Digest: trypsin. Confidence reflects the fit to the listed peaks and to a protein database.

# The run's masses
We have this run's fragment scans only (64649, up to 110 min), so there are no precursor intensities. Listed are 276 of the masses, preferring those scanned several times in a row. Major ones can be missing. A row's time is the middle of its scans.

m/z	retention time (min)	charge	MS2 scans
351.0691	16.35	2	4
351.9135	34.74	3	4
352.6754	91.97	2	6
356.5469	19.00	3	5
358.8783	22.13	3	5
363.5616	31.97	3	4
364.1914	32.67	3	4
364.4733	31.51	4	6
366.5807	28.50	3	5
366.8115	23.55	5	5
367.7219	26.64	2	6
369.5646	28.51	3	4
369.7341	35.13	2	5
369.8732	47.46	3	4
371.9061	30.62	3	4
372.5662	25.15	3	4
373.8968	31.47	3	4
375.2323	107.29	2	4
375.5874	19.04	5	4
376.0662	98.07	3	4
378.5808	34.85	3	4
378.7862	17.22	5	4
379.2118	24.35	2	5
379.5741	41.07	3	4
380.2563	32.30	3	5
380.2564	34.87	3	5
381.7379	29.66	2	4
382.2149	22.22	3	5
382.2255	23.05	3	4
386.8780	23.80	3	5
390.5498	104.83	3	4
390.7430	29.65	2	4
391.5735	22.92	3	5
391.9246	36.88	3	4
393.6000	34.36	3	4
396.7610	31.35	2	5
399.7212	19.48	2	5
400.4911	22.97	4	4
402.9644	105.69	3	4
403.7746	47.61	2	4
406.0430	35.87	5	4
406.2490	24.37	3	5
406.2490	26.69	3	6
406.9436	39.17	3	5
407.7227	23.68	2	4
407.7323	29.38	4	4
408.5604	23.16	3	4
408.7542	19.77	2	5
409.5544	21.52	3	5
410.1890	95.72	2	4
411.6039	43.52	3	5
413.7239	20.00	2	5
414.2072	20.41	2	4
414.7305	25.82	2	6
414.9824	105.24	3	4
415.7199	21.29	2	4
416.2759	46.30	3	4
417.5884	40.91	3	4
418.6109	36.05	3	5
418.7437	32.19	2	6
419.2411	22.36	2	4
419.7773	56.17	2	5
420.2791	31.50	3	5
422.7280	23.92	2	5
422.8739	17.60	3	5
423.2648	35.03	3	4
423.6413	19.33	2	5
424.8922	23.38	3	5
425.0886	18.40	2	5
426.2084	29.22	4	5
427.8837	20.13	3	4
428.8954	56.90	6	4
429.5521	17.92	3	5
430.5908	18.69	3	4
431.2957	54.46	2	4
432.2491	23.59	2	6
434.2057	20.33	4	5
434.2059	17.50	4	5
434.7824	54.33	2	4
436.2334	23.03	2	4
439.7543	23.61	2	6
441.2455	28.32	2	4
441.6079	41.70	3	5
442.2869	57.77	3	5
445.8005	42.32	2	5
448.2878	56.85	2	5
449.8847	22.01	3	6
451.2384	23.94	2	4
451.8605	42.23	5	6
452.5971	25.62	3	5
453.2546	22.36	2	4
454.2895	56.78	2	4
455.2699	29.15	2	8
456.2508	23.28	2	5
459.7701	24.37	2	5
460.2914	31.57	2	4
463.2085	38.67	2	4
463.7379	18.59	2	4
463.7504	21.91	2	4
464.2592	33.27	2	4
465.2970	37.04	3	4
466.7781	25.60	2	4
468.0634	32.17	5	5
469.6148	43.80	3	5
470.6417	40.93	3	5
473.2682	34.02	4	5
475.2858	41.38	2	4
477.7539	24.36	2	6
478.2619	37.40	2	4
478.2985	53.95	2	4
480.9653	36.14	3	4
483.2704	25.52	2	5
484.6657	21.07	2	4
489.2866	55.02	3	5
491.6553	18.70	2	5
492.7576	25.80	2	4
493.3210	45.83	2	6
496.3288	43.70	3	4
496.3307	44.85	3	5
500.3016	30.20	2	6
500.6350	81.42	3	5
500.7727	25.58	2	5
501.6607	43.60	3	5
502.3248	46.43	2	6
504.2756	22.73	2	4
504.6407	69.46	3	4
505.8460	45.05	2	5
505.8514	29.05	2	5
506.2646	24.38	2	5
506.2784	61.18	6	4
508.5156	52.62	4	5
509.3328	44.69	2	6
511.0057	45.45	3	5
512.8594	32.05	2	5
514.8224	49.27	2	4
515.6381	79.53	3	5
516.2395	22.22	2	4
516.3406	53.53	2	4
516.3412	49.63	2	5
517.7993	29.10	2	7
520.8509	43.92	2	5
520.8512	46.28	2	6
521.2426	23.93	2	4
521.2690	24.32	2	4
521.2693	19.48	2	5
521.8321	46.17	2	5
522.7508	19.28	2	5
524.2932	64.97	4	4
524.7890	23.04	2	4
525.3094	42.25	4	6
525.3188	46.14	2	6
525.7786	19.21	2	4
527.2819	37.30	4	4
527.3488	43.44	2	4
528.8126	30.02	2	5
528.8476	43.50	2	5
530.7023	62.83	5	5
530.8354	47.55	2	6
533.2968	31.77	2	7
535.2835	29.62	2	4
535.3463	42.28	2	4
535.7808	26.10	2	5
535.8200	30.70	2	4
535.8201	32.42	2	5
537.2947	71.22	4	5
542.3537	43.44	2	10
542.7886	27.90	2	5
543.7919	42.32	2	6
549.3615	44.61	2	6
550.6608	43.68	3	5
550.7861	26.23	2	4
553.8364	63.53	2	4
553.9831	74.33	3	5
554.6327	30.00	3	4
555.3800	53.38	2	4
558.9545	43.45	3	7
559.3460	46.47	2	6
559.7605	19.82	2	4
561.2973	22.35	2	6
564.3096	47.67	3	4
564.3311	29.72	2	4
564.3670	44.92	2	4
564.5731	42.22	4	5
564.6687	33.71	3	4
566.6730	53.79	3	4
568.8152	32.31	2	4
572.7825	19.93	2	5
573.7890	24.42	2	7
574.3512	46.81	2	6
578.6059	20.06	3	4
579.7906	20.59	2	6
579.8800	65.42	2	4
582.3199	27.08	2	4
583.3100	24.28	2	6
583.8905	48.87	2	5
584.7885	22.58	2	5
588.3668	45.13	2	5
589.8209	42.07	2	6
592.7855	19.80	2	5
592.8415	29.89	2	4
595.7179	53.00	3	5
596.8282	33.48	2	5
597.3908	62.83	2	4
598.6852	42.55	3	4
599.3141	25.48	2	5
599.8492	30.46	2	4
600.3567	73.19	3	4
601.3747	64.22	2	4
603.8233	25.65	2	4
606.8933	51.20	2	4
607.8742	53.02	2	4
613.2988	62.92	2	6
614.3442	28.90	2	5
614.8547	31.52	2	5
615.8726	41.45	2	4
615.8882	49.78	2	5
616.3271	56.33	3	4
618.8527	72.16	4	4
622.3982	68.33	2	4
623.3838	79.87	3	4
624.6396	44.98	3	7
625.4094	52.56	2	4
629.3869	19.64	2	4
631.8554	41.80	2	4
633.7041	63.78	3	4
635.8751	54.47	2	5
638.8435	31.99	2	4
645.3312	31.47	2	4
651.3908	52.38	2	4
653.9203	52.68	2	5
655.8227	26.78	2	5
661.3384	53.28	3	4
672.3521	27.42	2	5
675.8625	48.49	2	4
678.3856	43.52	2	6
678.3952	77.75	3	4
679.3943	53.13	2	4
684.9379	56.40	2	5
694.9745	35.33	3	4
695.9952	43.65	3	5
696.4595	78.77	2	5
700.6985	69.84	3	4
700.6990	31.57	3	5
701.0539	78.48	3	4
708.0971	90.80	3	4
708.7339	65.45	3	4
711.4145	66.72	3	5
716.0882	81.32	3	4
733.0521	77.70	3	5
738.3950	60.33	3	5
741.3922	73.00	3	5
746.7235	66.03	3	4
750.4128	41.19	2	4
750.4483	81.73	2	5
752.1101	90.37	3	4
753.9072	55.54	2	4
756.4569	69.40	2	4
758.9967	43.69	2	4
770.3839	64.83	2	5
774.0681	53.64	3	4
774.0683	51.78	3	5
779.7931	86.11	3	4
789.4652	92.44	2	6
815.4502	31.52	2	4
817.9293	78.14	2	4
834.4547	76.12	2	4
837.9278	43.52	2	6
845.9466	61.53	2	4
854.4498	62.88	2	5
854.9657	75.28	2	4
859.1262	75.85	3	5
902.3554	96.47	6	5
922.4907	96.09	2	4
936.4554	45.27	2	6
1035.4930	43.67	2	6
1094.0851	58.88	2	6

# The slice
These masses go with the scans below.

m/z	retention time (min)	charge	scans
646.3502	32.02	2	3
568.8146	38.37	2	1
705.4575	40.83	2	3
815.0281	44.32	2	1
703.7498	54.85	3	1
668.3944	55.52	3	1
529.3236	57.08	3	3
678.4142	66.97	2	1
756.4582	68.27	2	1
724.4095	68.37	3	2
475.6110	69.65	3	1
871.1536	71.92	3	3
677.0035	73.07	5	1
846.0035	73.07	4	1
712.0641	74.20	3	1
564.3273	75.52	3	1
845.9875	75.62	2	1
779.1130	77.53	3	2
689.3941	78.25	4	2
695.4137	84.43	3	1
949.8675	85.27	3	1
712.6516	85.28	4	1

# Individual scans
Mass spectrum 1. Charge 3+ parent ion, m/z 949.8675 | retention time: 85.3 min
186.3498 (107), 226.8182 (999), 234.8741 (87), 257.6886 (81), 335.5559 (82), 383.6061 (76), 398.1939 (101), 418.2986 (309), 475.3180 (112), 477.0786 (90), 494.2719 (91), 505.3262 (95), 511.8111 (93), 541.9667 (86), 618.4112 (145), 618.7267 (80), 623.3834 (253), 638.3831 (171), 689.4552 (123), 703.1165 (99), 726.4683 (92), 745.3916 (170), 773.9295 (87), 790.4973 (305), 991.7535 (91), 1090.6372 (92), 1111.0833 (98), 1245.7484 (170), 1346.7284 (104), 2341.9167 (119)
Matched peaks:
418.30 b1+
505.33 b2+
618.41 b3+
623.38 y9++
689.46 b4+
773.93 y11++
790.50 b5+
1245.75 y9+
Top hit: [TMTpro]-LSLATPVDEAWDGPLSLNGK[TMTpro]R
Probability: 90%
Not ruled out: none

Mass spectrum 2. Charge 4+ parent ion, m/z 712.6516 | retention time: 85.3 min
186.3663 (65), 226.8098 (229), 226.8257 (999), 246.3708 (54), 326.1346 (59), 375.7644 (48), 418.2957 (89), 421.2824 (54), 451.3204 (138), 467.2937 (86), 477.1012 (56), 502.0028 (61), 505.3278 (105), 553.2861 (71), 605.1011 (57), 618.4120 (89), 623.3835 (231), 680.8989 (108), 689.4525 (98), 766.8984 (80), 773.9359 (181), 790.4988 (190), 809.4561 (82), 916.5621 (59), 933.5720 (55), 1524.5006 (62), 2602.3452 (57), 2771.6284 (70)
Same neutral mass as scan 1, at another charge and at about the same time. The peaks in common include that scan's b1+, b2+, b3+, b4+, b5+, y9++ and y11++.
Matched peaks:
418.30 b1+
505.33 b2+
618.41 b3+
623.38 y9++
680.90 y10++
689.45 b4+
773.94 y11++
790.50 b5+
809.46 y12++
Top hit: [TMTpro]-LSLATPVDEAWDGPLSLNGK[TMTpro]R
Probability: 90%
Not ruled out: none

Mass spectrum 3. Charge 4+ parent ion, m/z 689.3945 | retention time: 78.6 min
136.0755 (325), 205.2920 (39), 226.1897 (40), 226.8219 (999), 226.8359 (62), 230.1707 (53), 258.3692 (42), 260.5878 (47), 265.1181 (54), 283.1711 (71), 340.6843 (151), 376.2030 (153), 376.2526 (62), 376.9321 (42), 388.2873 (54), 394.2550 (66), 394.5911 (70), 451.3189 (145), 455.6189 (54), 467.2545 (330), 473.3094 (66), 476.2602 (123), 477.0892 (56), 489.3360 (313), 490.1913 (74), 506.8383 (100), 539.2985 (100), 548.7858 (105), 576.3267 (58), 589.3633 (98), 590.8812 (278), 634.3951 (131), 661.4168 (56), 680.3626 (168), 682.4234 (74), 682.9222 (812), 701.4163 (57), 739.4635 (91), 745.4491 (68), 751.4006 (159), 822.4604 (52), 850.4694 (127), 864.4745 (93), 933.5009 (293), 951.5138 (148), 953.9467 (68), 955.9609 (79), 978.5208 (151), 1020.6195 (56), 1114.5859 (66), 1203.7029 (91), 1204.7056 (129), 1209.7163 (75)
Matched peaks:
136.08 Imm-Y
265.12 int. TY
394.26 y5+++
394.59 y5+++ M+1
451.32 y1+
455.62 y7+++
506.84 y3++
590.88 y5++
634.40 y6++
680.36 b3+
682.92 y7++
739.46 y8++
751.40 b4+
850.47 b5+
933.50 b6-H2O+
951.51 b6+
1114.59 b7+
Top hit: [TMTpro]-LM[Oxidation]DAVTYYLPSPAEK[TMTpro]K[TMTpro]
Probability: 99%
Not ruled out: none

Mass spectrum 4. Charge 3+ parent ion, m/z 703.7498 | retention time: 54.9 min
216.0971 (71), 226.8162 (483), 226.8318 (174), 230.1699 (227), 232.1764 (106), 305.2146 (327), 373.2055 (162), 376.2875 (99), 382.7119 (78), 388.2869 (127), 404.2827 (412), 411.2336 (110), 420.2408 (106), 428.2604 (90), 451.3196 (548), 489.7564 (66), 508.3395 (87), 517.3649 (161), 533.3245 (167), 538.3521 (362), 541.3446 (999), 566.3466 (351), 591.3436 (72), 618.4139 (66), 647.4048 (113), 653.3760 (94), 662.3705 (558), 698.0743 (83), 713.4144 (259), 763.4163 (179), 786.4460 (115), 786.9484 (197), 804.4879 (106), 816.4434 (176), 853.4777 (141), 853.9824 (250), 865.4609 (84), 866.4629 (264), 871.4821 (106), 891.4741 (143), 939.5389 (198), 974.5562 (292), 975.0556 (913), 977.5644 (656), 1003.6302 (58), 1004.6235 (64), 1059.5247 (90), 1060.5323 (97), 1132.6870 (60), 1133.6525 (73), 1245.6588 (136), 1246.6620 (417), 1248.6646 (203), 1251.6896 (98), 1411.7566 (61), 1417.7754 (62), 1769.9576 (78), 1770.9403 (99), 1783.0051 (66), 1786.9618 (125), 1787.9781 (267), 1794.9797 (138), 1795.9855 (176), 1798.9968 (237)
Matched peaks:
305.21 cleaved tag
376.29 a1+
404.28 b1+
451.32 y1+
517.36 b2+
538.35 y2+
618.41 b3+
647.40 b6++
653.38 y3+
698.07 parent-NH3+++
786.45 b8++
786.95 b8++ M+1
816.44 y4+
853.48 y9++
853.98 y9++ M+1
1059.52 y6+
1060.53 y6+ M+1
Top hit: [TMTpro]-VLTK[TMTpro]NEYDSK[TMTpro]
Probability: 99%
Not ruled out: none

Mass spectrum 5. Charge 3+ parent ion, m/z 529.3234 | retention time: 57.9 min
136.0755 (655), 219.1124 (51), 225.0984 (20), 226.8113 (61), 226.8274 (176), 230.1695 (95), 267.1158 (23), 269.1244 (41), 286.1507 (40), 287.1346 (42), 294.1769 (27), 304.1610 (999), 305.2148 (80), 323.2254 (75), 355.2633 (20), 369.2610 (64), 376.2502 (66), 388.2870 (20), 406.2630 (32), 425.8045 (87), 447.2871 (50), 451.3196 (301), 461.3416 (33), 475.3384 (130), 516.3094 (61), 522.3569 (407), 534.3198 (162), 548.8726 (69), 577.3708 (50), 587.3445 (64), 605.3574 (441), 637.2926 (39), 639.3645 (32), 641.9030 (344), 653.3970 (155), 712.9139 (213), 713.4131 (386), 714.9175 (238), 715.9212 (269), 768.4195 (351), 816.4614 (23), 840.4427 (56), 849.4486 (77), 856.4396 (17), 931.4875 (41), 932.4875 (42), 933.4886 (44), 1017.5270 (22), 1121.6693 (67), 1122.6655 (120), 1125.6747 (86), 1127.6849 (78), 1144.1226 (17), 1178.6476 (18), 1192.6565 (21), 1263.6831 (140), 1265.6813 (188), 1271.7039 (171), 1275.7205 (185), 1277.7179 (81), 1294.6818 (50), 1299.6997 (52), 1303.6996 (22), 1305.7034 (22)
Matched peaks:
286.15 y2-H2O+
287.13 y2-NH3+
304.16 y2+
305.21 cleaved tag
369.26 b1++
425.80 b2++
475.34 b3++
548.87 b4++
637.29 y5+
641.90 b6++
849.45 y7+
Top hit: [TMTpro]-K[TMTpro]LVFADER
Probability: 90%
Not ruled out: none

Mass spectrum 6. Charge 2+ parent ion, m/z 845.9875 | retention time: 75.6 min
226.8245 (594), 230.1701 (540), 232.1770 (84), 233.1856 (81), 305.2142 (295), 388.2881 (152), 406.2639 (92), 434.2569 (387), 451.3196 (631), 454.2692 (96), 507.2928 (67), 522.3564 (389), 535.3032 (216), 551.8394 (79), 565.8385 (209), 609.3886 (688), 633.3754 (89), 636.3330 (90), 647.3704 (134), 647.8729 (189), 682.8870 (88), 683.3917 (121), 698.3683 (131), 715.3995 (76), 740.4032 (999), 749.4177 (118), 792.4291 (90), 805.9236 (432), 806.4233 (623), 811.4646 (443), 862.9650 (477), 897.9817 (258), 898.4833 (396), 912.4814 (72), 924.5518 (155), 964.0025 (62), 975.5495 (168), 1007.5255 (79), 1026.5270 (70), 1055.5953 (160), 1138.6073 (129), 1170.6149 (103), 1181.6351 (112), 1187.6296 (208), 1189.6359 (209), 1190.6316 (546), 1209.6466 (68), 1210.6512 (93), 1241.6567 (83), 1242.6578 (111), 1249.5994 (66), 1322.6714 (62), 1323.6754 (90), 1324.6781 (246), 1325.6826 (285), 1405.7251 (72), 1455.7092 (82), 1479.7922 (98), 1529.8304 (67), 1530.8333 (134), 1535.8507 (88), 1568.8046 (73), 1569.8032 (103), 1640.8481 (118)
Matched peaks:
305.21 cleaved tag
451.32 y1+
507.29 b2+
636.33 b3+
749.42 b4+
912.48 b5+
924.55 y5-H2O+
1026.53 b6+
Top hit: [TMTpro]-AMELYNTLK[TMTpro]
Probability: 90%
Not ruled out: none
Probable second peptide in the scan: [TMTpro]-ETYK[TMTpro]YADMLAMSAK[TMTpro], charge 3, m/z 845.46; its peaks: y2+ 522.36, b2+ 535.30, y3+ 609.39, b3+ 698.37, y5+ 811.46, y7+ 1055.60, y8+ 1170.61, y9+ 1241.66, b7+ 1479.79

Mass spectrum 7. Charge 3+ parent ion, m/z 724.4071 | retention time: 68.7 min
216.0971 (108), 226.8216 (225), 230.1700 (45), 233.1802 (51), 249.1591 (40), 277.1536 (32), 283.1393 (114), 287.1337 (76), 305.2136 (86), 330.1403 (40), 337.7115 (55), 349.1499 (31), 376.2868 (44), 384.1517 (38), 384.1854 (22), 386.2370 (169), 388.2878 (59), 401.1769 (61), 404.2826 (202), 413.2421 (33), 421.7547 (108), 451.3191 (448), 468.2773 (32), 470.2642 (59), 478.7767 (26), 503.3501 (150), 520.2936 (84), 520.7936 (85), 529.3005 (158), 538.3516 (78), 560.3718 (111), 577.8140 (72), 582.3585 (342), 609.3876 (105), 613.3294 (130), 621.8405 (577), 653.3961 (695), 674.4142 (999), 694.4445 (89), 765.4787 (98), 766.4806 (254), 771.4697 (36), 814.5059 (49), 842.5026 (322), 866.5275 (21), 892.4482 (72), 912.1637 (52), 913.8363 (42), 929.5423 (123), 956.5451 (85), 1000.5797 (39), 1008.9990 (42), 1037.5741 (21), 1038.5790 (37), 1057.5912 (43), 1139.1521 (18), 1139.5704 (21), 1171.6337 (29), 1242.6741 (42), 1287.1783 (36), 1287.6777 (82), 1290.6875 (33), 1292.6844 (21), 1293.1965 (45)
Matched peaks:
216.10 int. NT
249.16 int. YI-CO
277.15 int. YI
283.14 int. NPA
287.13 int. ANT
305.21 cleaved tag
330.14 int. NTN
349.15 int. NAY
376.29 a1+
384.19 int. PANT
401.18 int. ANTN
404.28 b1+
451.32 y1+
503.35 b2+
560.37 b3+
582.36 y2+
653.40 y3+
674.41 b4+
766.48 y4+
771.47 b5+
814.51 a6+
842.50 b6+
929.54 y5+
956.55 b7+
1000.58 y6+
1057.59 b8+
1171.63 b9+
1242.67 b10+
Top hit: [TMTpro]-VVGNPANTNAYIAMK[TMTpro]
Probability: 99%
Not ruled out: none

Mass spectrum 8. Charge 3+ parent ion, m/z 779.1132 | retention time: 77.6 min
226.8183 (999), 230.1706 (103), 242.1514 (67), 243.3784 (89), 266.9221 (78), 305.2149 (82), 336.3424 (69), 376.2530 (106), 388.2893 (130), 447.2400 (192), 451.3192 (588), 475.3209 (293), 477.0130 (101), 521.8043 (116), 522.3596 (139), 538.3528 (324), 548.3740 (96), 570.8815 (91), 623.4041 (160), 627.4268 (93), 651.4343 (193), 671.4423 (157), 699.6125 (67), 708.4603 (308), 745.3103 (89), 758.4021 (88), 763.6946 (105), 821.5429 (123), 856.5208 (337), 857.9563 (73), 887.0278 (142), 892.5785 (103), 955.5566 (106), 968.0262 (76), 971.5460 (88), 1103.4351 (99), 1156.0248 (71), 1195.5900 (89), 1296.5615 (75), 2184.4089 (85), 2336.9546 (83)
Matched peaks:
242.15 int. ALG
305.21 cleaved tag
376.25 b1+
451.32 y1+
475.32 b2+
538.35 y2+
651.43 y3+
671.44 b4+
708.46 y4+
821.54 y5+
856.52 b6+
892.58 y6+
971.55 y16-H2O++
Top hit: [TMTpro]-AVPVGQWESGQALGLSK[TMTpro]
Probability: 99%
Not ruled out: none

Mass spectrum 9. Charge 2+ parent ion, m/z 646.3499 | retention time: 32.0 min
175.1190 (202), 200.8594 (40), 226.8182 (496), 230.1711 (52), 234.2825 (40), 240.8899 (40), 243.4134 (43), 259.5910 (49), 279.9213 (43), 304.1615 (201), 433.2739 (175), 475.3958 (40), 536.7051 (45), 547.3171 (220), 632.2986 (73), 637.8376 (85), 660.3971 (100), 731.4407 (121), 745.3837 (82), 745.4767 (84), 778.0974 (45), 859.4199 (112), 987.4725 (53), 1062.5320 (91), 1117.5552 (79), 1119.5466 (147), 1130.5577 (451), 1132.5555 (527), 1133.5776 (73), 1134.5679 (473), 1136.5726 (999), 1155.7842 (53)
Matched peaks:
175.12 y1+
304.16 y2+
433.27 b1+
547.32 b2+
632.30 y5+
637.84 parent-NH3++
660.40 b3+
731.44 b4+
745.38 y6+
859.42 y7+
Top hit: [TMTpro]-QNLAQQ[Deamidated]ER
Probability: 75%
Not ruled out: [TMTpro]-QNLAQ[Deamidated]QER (25%)

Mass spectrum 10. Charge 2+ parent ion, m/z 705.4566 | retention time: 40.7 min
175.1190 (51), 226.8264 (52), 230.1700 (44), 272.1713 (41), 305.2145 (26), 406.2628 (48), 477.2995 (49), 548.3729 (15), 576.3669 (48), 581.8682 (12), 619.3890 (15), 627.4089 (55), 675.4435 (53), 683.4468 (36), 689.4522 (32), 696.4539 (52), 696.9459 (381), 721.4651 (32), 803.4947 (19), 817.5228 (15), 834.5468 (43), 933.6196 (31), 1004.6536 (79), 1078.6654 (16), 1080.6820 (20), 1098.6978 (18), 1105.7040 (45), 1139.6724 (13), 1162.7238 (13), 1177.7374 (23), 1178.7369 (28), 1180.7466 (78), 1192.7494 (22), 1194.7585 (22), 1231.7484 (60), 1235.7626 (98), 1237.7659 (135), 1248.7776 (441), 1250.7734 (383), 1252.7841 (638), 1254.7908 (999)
Matched peaks:
175.12 y1+
305.21 cleaved tag
406.26 b1+
477.30 b2+
548.37 a3+
576.37 b3+
689.45 b4+
696.45 parent-H2O++
696.95 parent-NH3++
721.47 y3+
803.49 b5+
817.52 y4-NH3+
834.55 y4+
933.62 y5+
1004.65 y6+
Top hit: [TMTpro]-TAVINK[TMTpro]R
Probability: 99%
Not ruled out: none

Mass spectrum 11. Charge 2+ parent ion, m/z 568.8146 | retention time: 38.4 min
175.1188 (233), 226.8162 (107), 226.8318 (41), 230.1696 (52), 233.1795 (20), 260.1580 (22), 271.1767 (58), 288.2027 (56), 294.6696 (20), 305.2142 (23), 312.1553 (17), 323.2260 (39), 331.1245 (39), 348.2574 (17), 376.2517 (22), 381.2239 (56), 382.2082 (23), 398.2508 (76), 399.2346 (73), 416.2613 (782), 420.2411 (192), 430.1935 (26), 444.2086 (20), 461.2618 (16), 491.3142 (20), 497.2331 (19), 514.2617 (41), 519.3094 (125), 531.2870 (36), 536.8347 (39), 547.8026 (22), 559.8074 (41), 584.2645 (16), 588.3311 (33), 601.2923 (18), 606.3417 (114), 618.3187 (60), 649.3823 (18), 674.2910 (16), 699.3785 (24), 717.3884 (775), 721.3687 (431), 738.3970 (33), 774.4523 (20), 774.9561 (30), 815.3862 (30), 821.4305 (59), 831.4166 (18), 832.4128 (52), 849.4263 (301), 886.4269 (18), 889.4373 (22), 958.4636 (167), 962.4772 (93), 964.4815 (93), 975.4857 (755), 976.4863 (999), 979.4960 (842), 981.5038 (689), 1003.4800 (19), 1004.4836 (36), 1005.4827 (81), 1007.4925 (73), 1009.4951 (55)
Matched peaks:
175.12 y1+
271.18 y2-NH3+
288.20 y2+
305.21 cleaved tag
331.12 int. SDQ
398.25 y3-H2O+
399.23 y3-NH3+
416.26 y3+
420.24 b1+
430.19 int. VSDQ
444.21 int. SDQI
491.31 a2+
514.26 y4-NH3+
519.31 b2+
531.29 y4+
559.81 parent-H2O++
588.33 b3-H2O+
601.29 y5-NH3+
606.34 b3+
618.32 y5+
699.38 y6-H2O+
717.39 y6+
721.37 b4+
821.43 a5+
831.42 b5-H2O+
849.43 b5+
Top hit: [TMTpro]-DVSDQIR
Probability: 99%
Not ruled out: none

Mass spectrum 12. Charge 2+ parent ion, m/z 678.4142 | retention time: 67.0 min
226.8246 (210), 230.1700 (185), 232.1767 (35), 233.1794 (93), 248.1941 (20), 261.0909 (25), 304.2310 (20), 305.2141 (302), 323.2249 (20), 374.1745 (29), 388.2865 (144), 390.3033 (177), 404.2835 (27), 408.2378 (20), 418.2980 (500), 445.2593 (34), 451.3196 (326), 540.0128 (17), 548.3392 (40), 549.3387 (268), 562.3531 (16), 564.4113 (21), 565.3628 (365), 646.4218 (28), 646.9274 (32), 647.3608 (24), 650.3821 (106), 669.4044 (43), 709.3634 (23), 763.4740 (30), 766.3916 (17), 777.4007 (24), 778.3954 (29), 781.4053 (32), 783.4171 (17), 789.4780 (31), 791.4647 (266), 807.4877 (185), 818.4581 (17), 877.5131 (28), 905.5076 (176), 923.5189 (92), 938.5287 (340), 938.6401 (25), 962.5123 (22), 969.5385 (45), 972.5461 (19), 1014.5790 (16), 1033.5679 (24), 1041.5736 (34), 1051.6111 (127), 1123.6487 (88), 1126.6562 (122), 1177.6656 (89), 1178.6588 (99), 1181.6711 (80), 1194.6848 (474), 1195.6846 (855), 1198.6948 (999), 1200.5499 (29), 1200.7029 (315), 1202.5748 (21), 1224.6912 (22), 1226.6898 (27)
Matched peaks: no assignments
Top hit: no peptide assigned

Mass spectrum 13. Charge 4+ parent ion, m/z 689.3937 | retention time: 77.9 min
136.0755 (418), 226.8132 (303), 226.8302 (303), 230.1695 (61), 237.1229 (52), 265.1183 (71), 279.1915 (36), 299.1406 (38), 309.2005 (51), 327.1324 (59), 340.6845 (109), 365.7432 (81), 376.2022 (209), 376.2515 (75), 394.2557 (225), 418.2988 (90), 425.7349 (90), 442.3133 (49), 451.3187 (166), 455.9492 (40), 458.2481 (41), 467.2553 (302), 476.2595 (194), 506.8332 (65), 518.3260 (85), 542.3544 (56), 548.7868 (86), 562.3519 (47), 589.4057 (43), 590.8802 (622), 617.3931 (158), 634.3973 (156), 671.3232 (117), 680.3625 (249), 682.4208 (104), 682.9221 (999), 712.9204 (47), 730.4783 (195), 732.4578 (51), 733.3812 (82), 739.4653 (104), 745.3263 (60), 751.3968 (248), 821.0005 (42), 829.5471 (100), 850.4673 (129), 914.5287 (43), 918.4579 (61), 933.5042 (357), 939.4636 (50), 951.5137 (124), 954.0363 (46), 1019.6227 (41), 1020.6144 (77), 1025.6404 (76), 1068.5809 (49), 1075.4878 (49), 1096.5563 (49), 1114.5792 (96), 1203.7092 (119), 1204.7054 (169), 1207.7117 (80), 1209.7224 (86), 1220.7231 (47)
The same precursor as scan 3. Shared peaks include scan 3's b7+, y1+, y3++, y5++, y5+++, y6++, y7++ and y8++.
Matched peaks:
136.08 Imm-Y
237.12 int. TY-CO
265.12 int. TY
299.14 int. YY-CO
327.13 int. YY
394.26 y5+++
418.30 b1+
442.31 y2++
451.32 y1+
506.83 y3++
542.35 y4++
562.35 int. EK[TMTpro]
590.88 y5++
634.40 y6++
680.36 b3+
682.92 y7++
733.38 b4-H2O+
739.47 y8++
751.40 b4+
821.00 y9++
850.47 b5+
914.53 int. PSPAEK[TMTpro]
933.50 b6-H2O+
951.51 b6+
1096.56 b7-H2O+
1114.58 b7+
Top hit: [TMTpro]-LM[Oxidation]DAVTYYLPSPAEK[TMTpro]K[TMTpro]
Probability: 99%
Not ruled out: none

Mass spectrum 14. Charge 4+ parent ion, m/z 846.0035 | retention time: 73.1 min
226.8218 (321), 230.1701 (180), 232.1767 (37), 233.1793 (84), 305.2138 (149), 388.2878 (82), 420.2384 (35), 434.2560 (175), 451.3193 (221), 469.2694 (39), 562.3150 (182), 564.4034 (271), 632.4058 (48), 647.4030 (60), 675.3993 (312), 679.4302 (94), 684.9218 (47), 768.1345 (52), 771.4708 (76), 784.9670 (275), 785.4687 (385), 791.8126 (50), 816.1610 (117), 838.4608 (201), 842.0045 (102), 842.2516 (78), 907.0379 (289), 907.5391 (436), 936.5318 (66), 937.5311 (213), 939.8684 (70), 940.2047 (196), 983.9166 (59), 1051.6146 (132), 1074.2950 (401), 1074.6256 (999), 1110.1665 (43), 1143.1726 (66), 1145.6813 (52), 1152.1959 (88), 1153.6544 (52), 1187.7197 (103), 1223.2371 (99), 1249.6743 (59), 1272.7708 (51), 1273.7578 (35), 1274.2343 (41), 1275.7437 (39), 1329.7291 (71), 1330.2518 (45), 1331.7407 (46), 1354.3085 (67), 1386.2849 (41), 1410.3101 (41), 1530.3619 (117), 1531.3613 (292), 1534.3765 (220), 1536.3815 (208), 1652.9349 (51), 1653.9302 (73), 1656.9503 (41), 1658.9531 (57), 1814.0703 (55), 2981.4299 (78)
Matched peaks:
305.21 cleaved tag
434.26 b1+
451.32 y1+
562.32 b2+
564.40 y2+
632.41 int. AAGK[TMTpro]
647.40 a3+
675.40 b3+
679.43 y3+
684.92 y6++
768.13 y12+++
784.97 b9++
785.47 b9++ M+1
791.81 y13+++
838.46 b4+
907.04 y10++
907.54 y10++ M+1
936.53 y5+
937.53 b5+
939.87 b17+++
940.20 b17+++ M+1
1223.24 b14++
Top hit: [TMTpro]-EQIYVAAGK[TMTpro]PLSFK[TMTpro]QEDIK[TMTpro]
Probability: 99%
Not ruled out: none

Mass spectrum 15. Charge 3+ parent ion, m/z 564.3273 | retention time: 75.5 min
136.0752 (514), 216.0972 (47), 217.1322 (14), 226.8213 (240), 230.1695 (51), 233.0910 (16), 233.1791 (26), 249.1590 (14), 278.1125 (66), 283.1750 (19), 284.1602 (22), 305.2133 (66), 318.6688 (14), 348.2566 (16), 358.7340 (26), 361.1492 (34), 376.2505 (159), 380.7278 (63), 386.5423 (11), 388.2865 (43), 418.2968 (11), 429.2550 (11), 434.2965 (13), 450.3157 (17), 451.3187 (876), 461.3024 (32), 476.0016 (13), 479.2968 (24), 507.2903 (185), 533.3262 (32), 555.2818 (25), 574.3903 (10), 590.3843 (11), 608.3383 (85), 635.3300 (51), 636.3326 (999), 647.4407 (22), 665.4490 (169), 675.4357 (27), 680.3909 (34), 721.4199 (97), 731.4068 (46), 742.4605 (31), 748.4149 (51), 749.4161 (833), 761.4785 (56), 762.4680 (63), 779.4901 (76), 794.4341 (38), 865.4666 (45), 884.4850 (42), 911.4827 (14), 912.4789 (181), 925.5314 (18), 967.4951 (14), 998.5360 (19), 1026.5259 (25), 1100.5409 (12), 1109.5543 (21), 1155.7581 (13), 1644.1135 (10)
The same neutral mass as scan 6, at another charge and at about the same time. Recurring here: that scan's b2+, b3+, b4+, b5+, b6+ and y1+.
Matched peaks:
136.08 Imm-Y
216.10 int. NT
278.11 int. YN
305.21 cleaved tag
348.26 a1+
376.25 b1+
434.30 y1-NH3+
451.32 y1+
479.30 a2+
507.29 b2+
608.34 a3+
636.33 b3+
647.44 y3-H2O+
665.45 y3+
721.42 a4+
731.41 b4-H2O+
749.42 b4+
761.48 y4-H2O+
762.47 y4-NH3+
779.49 y4+
884.49 a5+
912.48 b5+
925.53 y5-NH3+
1026.53 b6+
1109.55 b7-H2O+
Top hit: [TMTpro]-AMELYNTLK[TMTpro]
Probability: 99%
Not ruled out: none

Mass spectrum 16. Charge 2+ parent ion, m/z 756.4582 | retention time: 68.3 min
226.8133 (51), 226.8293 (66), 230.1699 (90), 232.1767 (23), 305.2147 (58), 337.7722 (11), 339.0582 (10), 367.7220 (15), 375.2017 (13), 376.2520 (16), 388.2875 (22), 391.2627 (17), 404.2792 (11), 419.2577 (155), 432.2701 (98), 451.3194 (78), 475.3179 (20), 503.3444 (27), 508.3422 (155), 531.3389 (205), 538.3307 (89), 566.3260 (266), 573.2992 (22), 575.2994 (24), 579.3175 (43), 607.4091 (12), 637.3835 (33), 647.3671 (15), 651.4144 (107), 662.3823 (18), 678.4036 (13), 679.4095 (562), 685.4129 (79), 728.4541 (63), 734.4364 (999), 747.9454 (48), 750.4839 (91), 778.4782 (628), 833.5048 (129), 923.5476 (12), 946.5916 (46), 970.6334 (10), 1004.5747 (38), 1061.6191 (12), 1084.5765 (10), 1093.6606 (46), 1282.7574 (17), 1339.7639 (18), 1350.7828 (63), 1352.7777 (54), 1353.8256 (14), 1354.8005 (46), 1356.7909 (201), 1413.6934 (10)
Matched peaks:
305.21 cleaved tag
367.72 y4++
391.26 a1+
419.26 b1+
451.32 y1+
508.34 y2+
538.33 a2+
566.33 b2+
637.38 y3+
651.41 a3+
662.38 b3-NH3+
679.41 b3+
734.44 y4+
747.95 parent-NH3++
750.48 a4+
778.48 b4+
833.50 y5+
946.59 y6+
1004.57 b6+
1093.66 y7+
Top hit: [TMTpro]-NFLVPQ[Deamidated]GK[TMTpro]
Probability: 99%
Not ruled out: none

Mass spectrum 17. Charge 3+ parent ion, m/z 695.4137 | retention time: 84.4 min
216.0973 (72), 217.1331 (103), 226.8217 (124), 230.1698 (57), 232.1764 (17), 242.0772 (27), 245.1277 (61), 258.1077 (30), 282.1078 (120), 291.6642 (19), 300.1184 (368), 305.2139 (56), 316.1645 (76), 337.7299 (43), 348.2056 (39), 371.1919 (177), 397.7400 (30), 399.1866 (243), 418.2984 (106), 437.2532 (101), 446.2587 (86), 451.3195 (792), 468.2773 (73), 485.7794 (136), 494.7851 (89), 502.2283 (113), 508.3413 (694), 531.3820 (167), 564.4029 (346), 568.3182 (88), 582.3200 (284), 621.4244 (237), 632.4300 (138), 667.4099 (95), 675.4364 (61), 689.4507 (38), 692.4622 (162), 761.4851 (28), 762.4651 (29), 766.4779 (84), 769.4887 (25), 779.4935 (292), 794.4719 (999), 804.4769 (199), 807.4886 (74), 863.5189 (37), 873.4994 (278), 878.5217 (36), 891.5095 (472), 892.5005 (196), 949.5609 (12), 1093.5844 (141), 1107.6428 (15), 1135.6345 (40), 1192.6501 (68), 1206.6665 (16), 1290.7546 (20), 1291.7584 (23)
Matched peaks:
216.10 int. SQ
282.11 int. PSD-H2O
300.12 int. PSD
305.21 cleaved tag
399.19 int. VPSD
451.32 y1+
468.28 b1+
564.40 y2+
582.32 b2+
667.41 a3+
675.44 y3-NH3+
692.46 y3+
761.49 y4-H2O+
762.47 y4-NH3+
766.48 a4+
779.49 y4+
794.47 b4+
1093.58 b7+
1192.65 b8+
1290.75 y9+
1291.76 y9+ M+1
Top hit: [TMTpro]-YNLVPSDVISQIK[TMTpro]
Probability: 99%
Not ruled out: none

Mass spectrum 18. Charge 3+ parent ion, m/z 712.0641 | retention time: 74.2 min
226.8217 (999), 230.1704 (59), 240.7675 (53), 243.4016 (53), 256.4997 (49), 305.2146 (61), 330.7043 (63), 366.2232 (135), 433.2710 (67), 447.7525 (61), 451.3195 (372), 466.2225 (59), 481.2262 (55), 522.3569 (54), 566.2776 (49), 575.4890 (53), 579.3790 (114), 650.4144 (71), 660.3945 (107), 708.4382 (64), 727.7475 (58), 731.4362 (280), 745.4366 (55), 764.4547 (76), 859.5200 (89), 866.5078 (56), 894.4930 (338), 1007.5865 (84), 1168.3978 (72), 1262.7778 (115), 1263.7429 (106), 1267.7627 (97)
Matched peaks:
305.21 cleaved tag
433.27 b1+
451.32 y1+
579.38 y2+
650.41 y3+
660.39 b3+
731.44 b4+
764.45 y4+
866.51 a5+
894.49 b5+
1007.59 b6+
Top hit: [TMTpro]-QLNAYLFSENAQK[TMTpro]
Probability: 99%
Not ruled out: none

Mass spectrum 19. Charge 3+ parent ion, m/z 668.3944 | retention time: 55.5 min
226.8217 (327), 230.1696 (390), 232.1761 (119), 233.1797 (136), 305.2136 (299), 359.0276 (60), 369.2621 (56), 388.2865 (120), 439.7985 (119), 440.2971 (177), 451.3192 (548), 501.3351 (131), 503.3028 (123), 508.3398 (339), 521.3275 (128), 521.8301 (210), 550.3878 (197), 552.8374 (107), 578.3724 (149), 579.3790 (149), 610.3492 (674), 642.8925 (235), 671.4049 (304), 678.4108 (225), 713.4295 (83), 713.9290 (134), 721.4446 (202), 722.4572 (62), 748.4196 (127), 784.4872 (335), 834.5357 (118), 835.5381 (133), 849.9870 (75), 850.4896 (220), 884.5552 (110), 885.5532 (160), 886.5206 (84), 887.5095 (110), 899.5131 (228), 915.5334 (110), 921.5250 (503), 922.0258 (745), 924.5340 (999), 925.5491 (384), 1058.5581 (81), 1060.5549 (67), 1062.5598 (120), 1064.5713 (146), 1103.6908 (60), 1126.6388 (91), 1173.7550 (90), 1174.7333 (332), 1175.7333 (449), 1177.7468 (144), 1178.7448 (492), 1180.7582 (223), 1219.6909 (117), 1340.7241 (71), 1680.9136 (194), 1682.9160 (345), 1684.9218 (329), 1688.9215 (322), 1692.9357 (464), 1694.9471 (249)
Matched peaks:
305.21 cleaved tag
451.32 y1+
503.30 b4++
508.34 y2+
552.84 b5++
610.35 b6++
671.40 y3+
748.42 b8++
784.49 y4+
899.51 y5+
1219.69 b6+
Top hit: [TMTpro]-D[Dehydrated]GNK[TMTpro]VDLYGK[TMTpro]
Probability: 85%
Not ruled out: none of these (15%)

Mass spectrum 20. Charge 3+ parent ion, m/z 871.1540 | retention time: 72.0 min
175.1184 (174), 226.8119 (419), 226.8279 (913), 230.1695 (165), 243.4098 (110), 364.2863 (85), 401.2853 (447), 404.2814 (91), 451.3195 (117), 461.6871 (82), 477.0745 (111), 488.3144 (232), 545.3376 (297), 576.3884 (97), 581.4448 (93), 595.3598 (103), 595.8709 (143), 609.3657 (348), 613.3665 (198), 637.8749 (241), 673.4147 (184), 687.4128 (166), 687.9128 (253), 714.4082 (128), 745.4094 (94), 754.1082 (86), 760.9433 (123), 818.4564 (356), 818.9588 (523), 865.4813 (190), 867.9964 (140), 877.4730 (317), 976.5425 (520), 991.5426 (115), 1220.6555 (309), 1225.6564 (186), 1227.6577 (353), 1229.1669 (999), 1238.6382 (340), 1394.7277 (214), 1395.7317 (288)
Matched peaks:
175.12 y1+
401.29 y3+
488.31 b3++
545.34 b4++
595.36 y5-H2O+
609.37 b5++
613.37 y5+
637.87 b6++
687.41 b7++
687.91 b7++ M+1
714.41 y6+
760.94 b8++
818.46 b9++
818.96 b9++ M+1
865.48 parent-NH3+++
868.00 b10++
877.47 y7+
976.54 y8+
991.54 b12-NH3++
1238.64 y10+
1394.73 y12+
1395.73 y12+ M+1
Top hit: [TMTpro]-K[TMTpro]THNQGVFDVYTPDILR
Probability: 99%
Not ruled out: none

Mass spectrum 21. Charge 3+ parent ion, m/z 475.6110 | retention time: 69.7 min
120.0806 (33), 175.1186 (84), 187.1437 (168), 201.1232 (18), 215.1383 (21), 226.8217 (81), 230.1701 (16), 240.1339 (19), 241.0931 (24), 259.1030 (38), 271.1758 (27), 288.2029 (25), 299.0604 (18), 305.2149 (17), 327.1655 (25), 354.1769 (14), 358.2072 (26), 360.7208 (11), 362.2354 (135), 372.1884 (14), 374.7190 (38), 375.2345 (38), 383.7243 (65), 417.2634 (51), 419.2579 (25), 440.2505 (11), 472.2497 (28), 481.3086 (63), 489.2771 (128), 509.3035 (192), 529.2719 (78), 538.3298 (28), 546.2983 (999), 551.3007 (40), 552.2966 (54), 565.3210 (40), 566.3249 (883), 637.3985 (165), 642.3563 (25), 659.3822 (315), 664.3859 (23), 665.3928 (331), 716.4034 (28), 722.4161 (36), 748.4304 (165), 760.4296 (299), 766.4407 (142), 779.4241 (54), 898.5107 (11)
Matched peaks:
120.08 Imm-F
175.12 y1+
187.14 int. TL-CO
201.12 int. VT
215.14 int. TL
241.09 int. GNS-H2O
259.10 int. GNS
271.18 y2-NH3+
288.20 y2+
305.21 cleaved tag
358.21 y3-NH3+
362.24 b1+
372.19 int. LGNS
375.23 y3+
472.25 y4-NH3+
481.31 a2+
489.28 y4+
509.30 b2+
529.27 y5-NH3+
538.33 a3+
546.30 y5+
566.32 b3+
637.40 a4+
642.36 y6-NH3+
659.38 y6+
665.39 b4+
748.43 b5-H2O+
760.43 y7+
766.44 b5+
898.51 y9-H2O+
Top hit: [TMTpro]-GFGVTLGNSLR
Probability: 99%
Not ruled out: none

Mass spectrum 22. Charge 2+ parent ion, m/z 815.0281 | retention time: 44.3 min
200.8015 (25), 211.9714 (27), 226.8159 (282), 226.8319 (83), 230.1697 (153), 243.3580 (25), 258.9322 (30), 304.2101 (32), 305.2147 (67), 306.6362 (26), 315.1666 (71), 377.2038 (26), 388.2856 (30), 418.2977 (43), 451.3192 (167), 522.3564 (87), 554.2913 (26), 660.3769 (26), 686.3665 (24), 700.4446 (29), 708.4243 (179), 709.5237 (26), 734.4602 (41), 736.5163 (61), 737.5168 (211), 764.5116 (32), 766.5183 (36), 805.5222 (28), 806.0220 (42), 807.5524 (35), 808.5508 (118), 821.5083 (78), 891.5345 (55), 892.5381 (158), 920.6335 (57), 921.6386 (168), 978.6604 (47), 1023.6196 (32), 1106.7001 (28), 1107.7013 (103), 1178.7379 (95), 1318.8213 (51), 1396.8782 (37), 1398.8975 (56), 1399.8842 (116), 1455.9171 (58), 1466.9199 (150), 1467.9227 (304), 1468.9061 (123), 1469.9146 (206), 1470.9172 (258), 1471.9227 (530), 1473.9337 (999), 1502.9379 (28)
Matched peaks:
305.21 cleaved tag
451.32 y1+
522.36 y2+
708.42 y4+
709.52 a1+
737.52 b1+
806.02 parent-H2O++
808.55 b2+
821.51 y5+
892.54 y6+
921.64 b3+
978.66 b4+
1107.70 b5+
1178.74 b6+
Top hit: [TMTpro]-K[TMTpro]AIGEAK[TMTpro]
Probability: 99%
Not ruled out: none

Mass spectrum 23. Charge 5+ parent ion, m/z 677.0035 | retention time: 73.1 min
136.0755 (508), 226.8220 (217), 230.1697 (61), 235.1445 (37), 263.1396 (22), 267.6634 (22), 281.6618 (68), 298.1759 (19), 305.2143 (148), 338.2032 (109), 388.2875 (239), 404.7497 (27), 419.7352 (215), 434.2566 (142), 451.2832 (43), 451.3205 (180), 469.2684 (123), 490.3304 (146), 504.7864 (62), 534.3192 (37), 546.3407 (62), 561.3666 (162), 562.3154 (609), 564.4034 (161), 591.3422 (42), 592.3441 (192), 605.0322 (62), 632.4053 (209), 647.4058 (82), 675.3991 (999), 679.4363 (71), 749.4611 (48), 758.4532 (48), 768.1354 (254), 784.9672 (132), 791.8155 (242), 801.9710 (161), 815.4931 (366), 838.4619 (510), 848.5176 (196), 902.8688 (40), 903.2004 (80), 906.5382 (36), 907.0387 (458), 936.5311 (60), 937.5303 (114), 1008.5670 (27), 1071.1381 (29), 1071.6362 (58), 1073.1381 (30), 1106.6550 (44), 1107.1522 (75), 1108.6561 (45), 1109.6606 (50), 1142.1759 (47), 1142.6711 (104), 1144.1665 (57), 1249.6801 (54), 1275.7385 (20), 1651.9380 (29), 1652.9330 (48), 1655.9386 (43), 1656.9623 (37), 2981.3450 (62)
The same neutral mass as scan 14, at another charge and at about the same time. Recurring here: scan 14's b9++, y1+, y2+, y3+, y5+, y10++, y12+++ and y13+++.
Matched peaks:
136.08 Imm-Y
235.14 int. YV-CO
263.14 int. YV
298.18 int. PLS
305.21 cleaved tag
434.26 b1+
451.32 y1+
490.33 int. GK[TMTpro]
534.32 a2+
561.37 int. K[TMTpro]Q
562.32 b2+
564.40 y2+
605.03 y10+++
632.41 int. AAGK[TMTpro]
647.41 a3+
675.40 b3+
679.44 y3+
758.45 y7++
768.14 y12+++
784.97 b9++
791.82 y13+++
801.97 y8++
815.49 y14+++
838.46 b4+
848.52 y15+++
902.87 y16+++
903.20 y16+++ M+1
907.04 y10++
936.53 y5+
937.53 b5+
1008.57 b6+
Top hit: [TMTpro]-EQIYVAAGK[TMTpro]PLSFK[TMTpro]QEDIK[TMTpro]
Probability: 99%
Not ruled out: none

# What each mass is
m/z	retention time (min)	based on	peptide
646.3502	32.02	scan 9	[TMTpro]-QNLAQQ[Deamidated]ER (site uncertain)
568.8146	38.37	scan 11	[TMTpro]-DVSDQIR
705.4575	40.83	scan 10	[TMTpro]-TAVINK[TMTpro]R
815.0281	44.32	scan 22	[TMTpro]-K[TMTpro]AIGEAK[TMTpro]
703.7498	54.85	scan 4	[TMTpro]-VLTK[TMTpro]NEYDSK[TMTpro]
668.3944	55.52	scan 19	[TMTpro]-D[Dehydrated]GNK[TMTpro]VDLYGK[TMTpro]
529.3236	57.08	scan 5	[TMTpro]-K[TMTpro]LVFADER
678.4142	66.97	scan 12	unassigned
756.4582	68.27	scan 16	[TMTpro]-NFLVPQ[Deamidated]GK[TMTpro]
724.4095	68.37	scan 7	[TMTpro]-VVGNPANTNAYIAMK[TMTpro]
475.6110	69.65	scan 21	[TMTpro]-GFGVTLGNSLR
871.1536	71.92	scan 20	[TMTpro]-K[TMTpro]THNQGVFDVYTPDILR
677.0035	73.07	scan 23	[TMTpro]-EQIYVAAGK[TMTpro]PLSFK[TMTpro]QEDIK[TMTpro]
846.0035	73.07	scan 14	[TMTpro]-EQIYVAAGK[TMTpro]PLSFK[TMTpro]QEDIK[TMTpro]
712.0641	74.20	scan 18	[TMTpro]-QLNAYLFSENAQK[TMTpro]
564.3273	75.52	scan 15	[TMTpro]-AMELYNTLK[TMTpro]
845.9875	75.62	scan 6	[TMTpro]-AMELYNTLK[TMTpro]
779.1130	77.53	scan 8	[TMTpro]-AVPVGQWESGQALGLSK[TMTpro]
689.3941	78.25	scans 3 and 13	[TMTpro]-LM[Oxidation]DAVTYYLPSPAEK[TMTpro]K[TMTpro]
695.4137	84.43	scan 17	[TMTpro]-YNLVPSDVISQIK[TMTpro]
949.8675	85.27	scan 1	[TMTpro]-LSLATPVDEAWDGPLSLNGK[TMTpro]R
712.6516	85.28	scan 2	[TMTpro]-LSLATPVDEAWDGPLSLNGK[TMTpro]R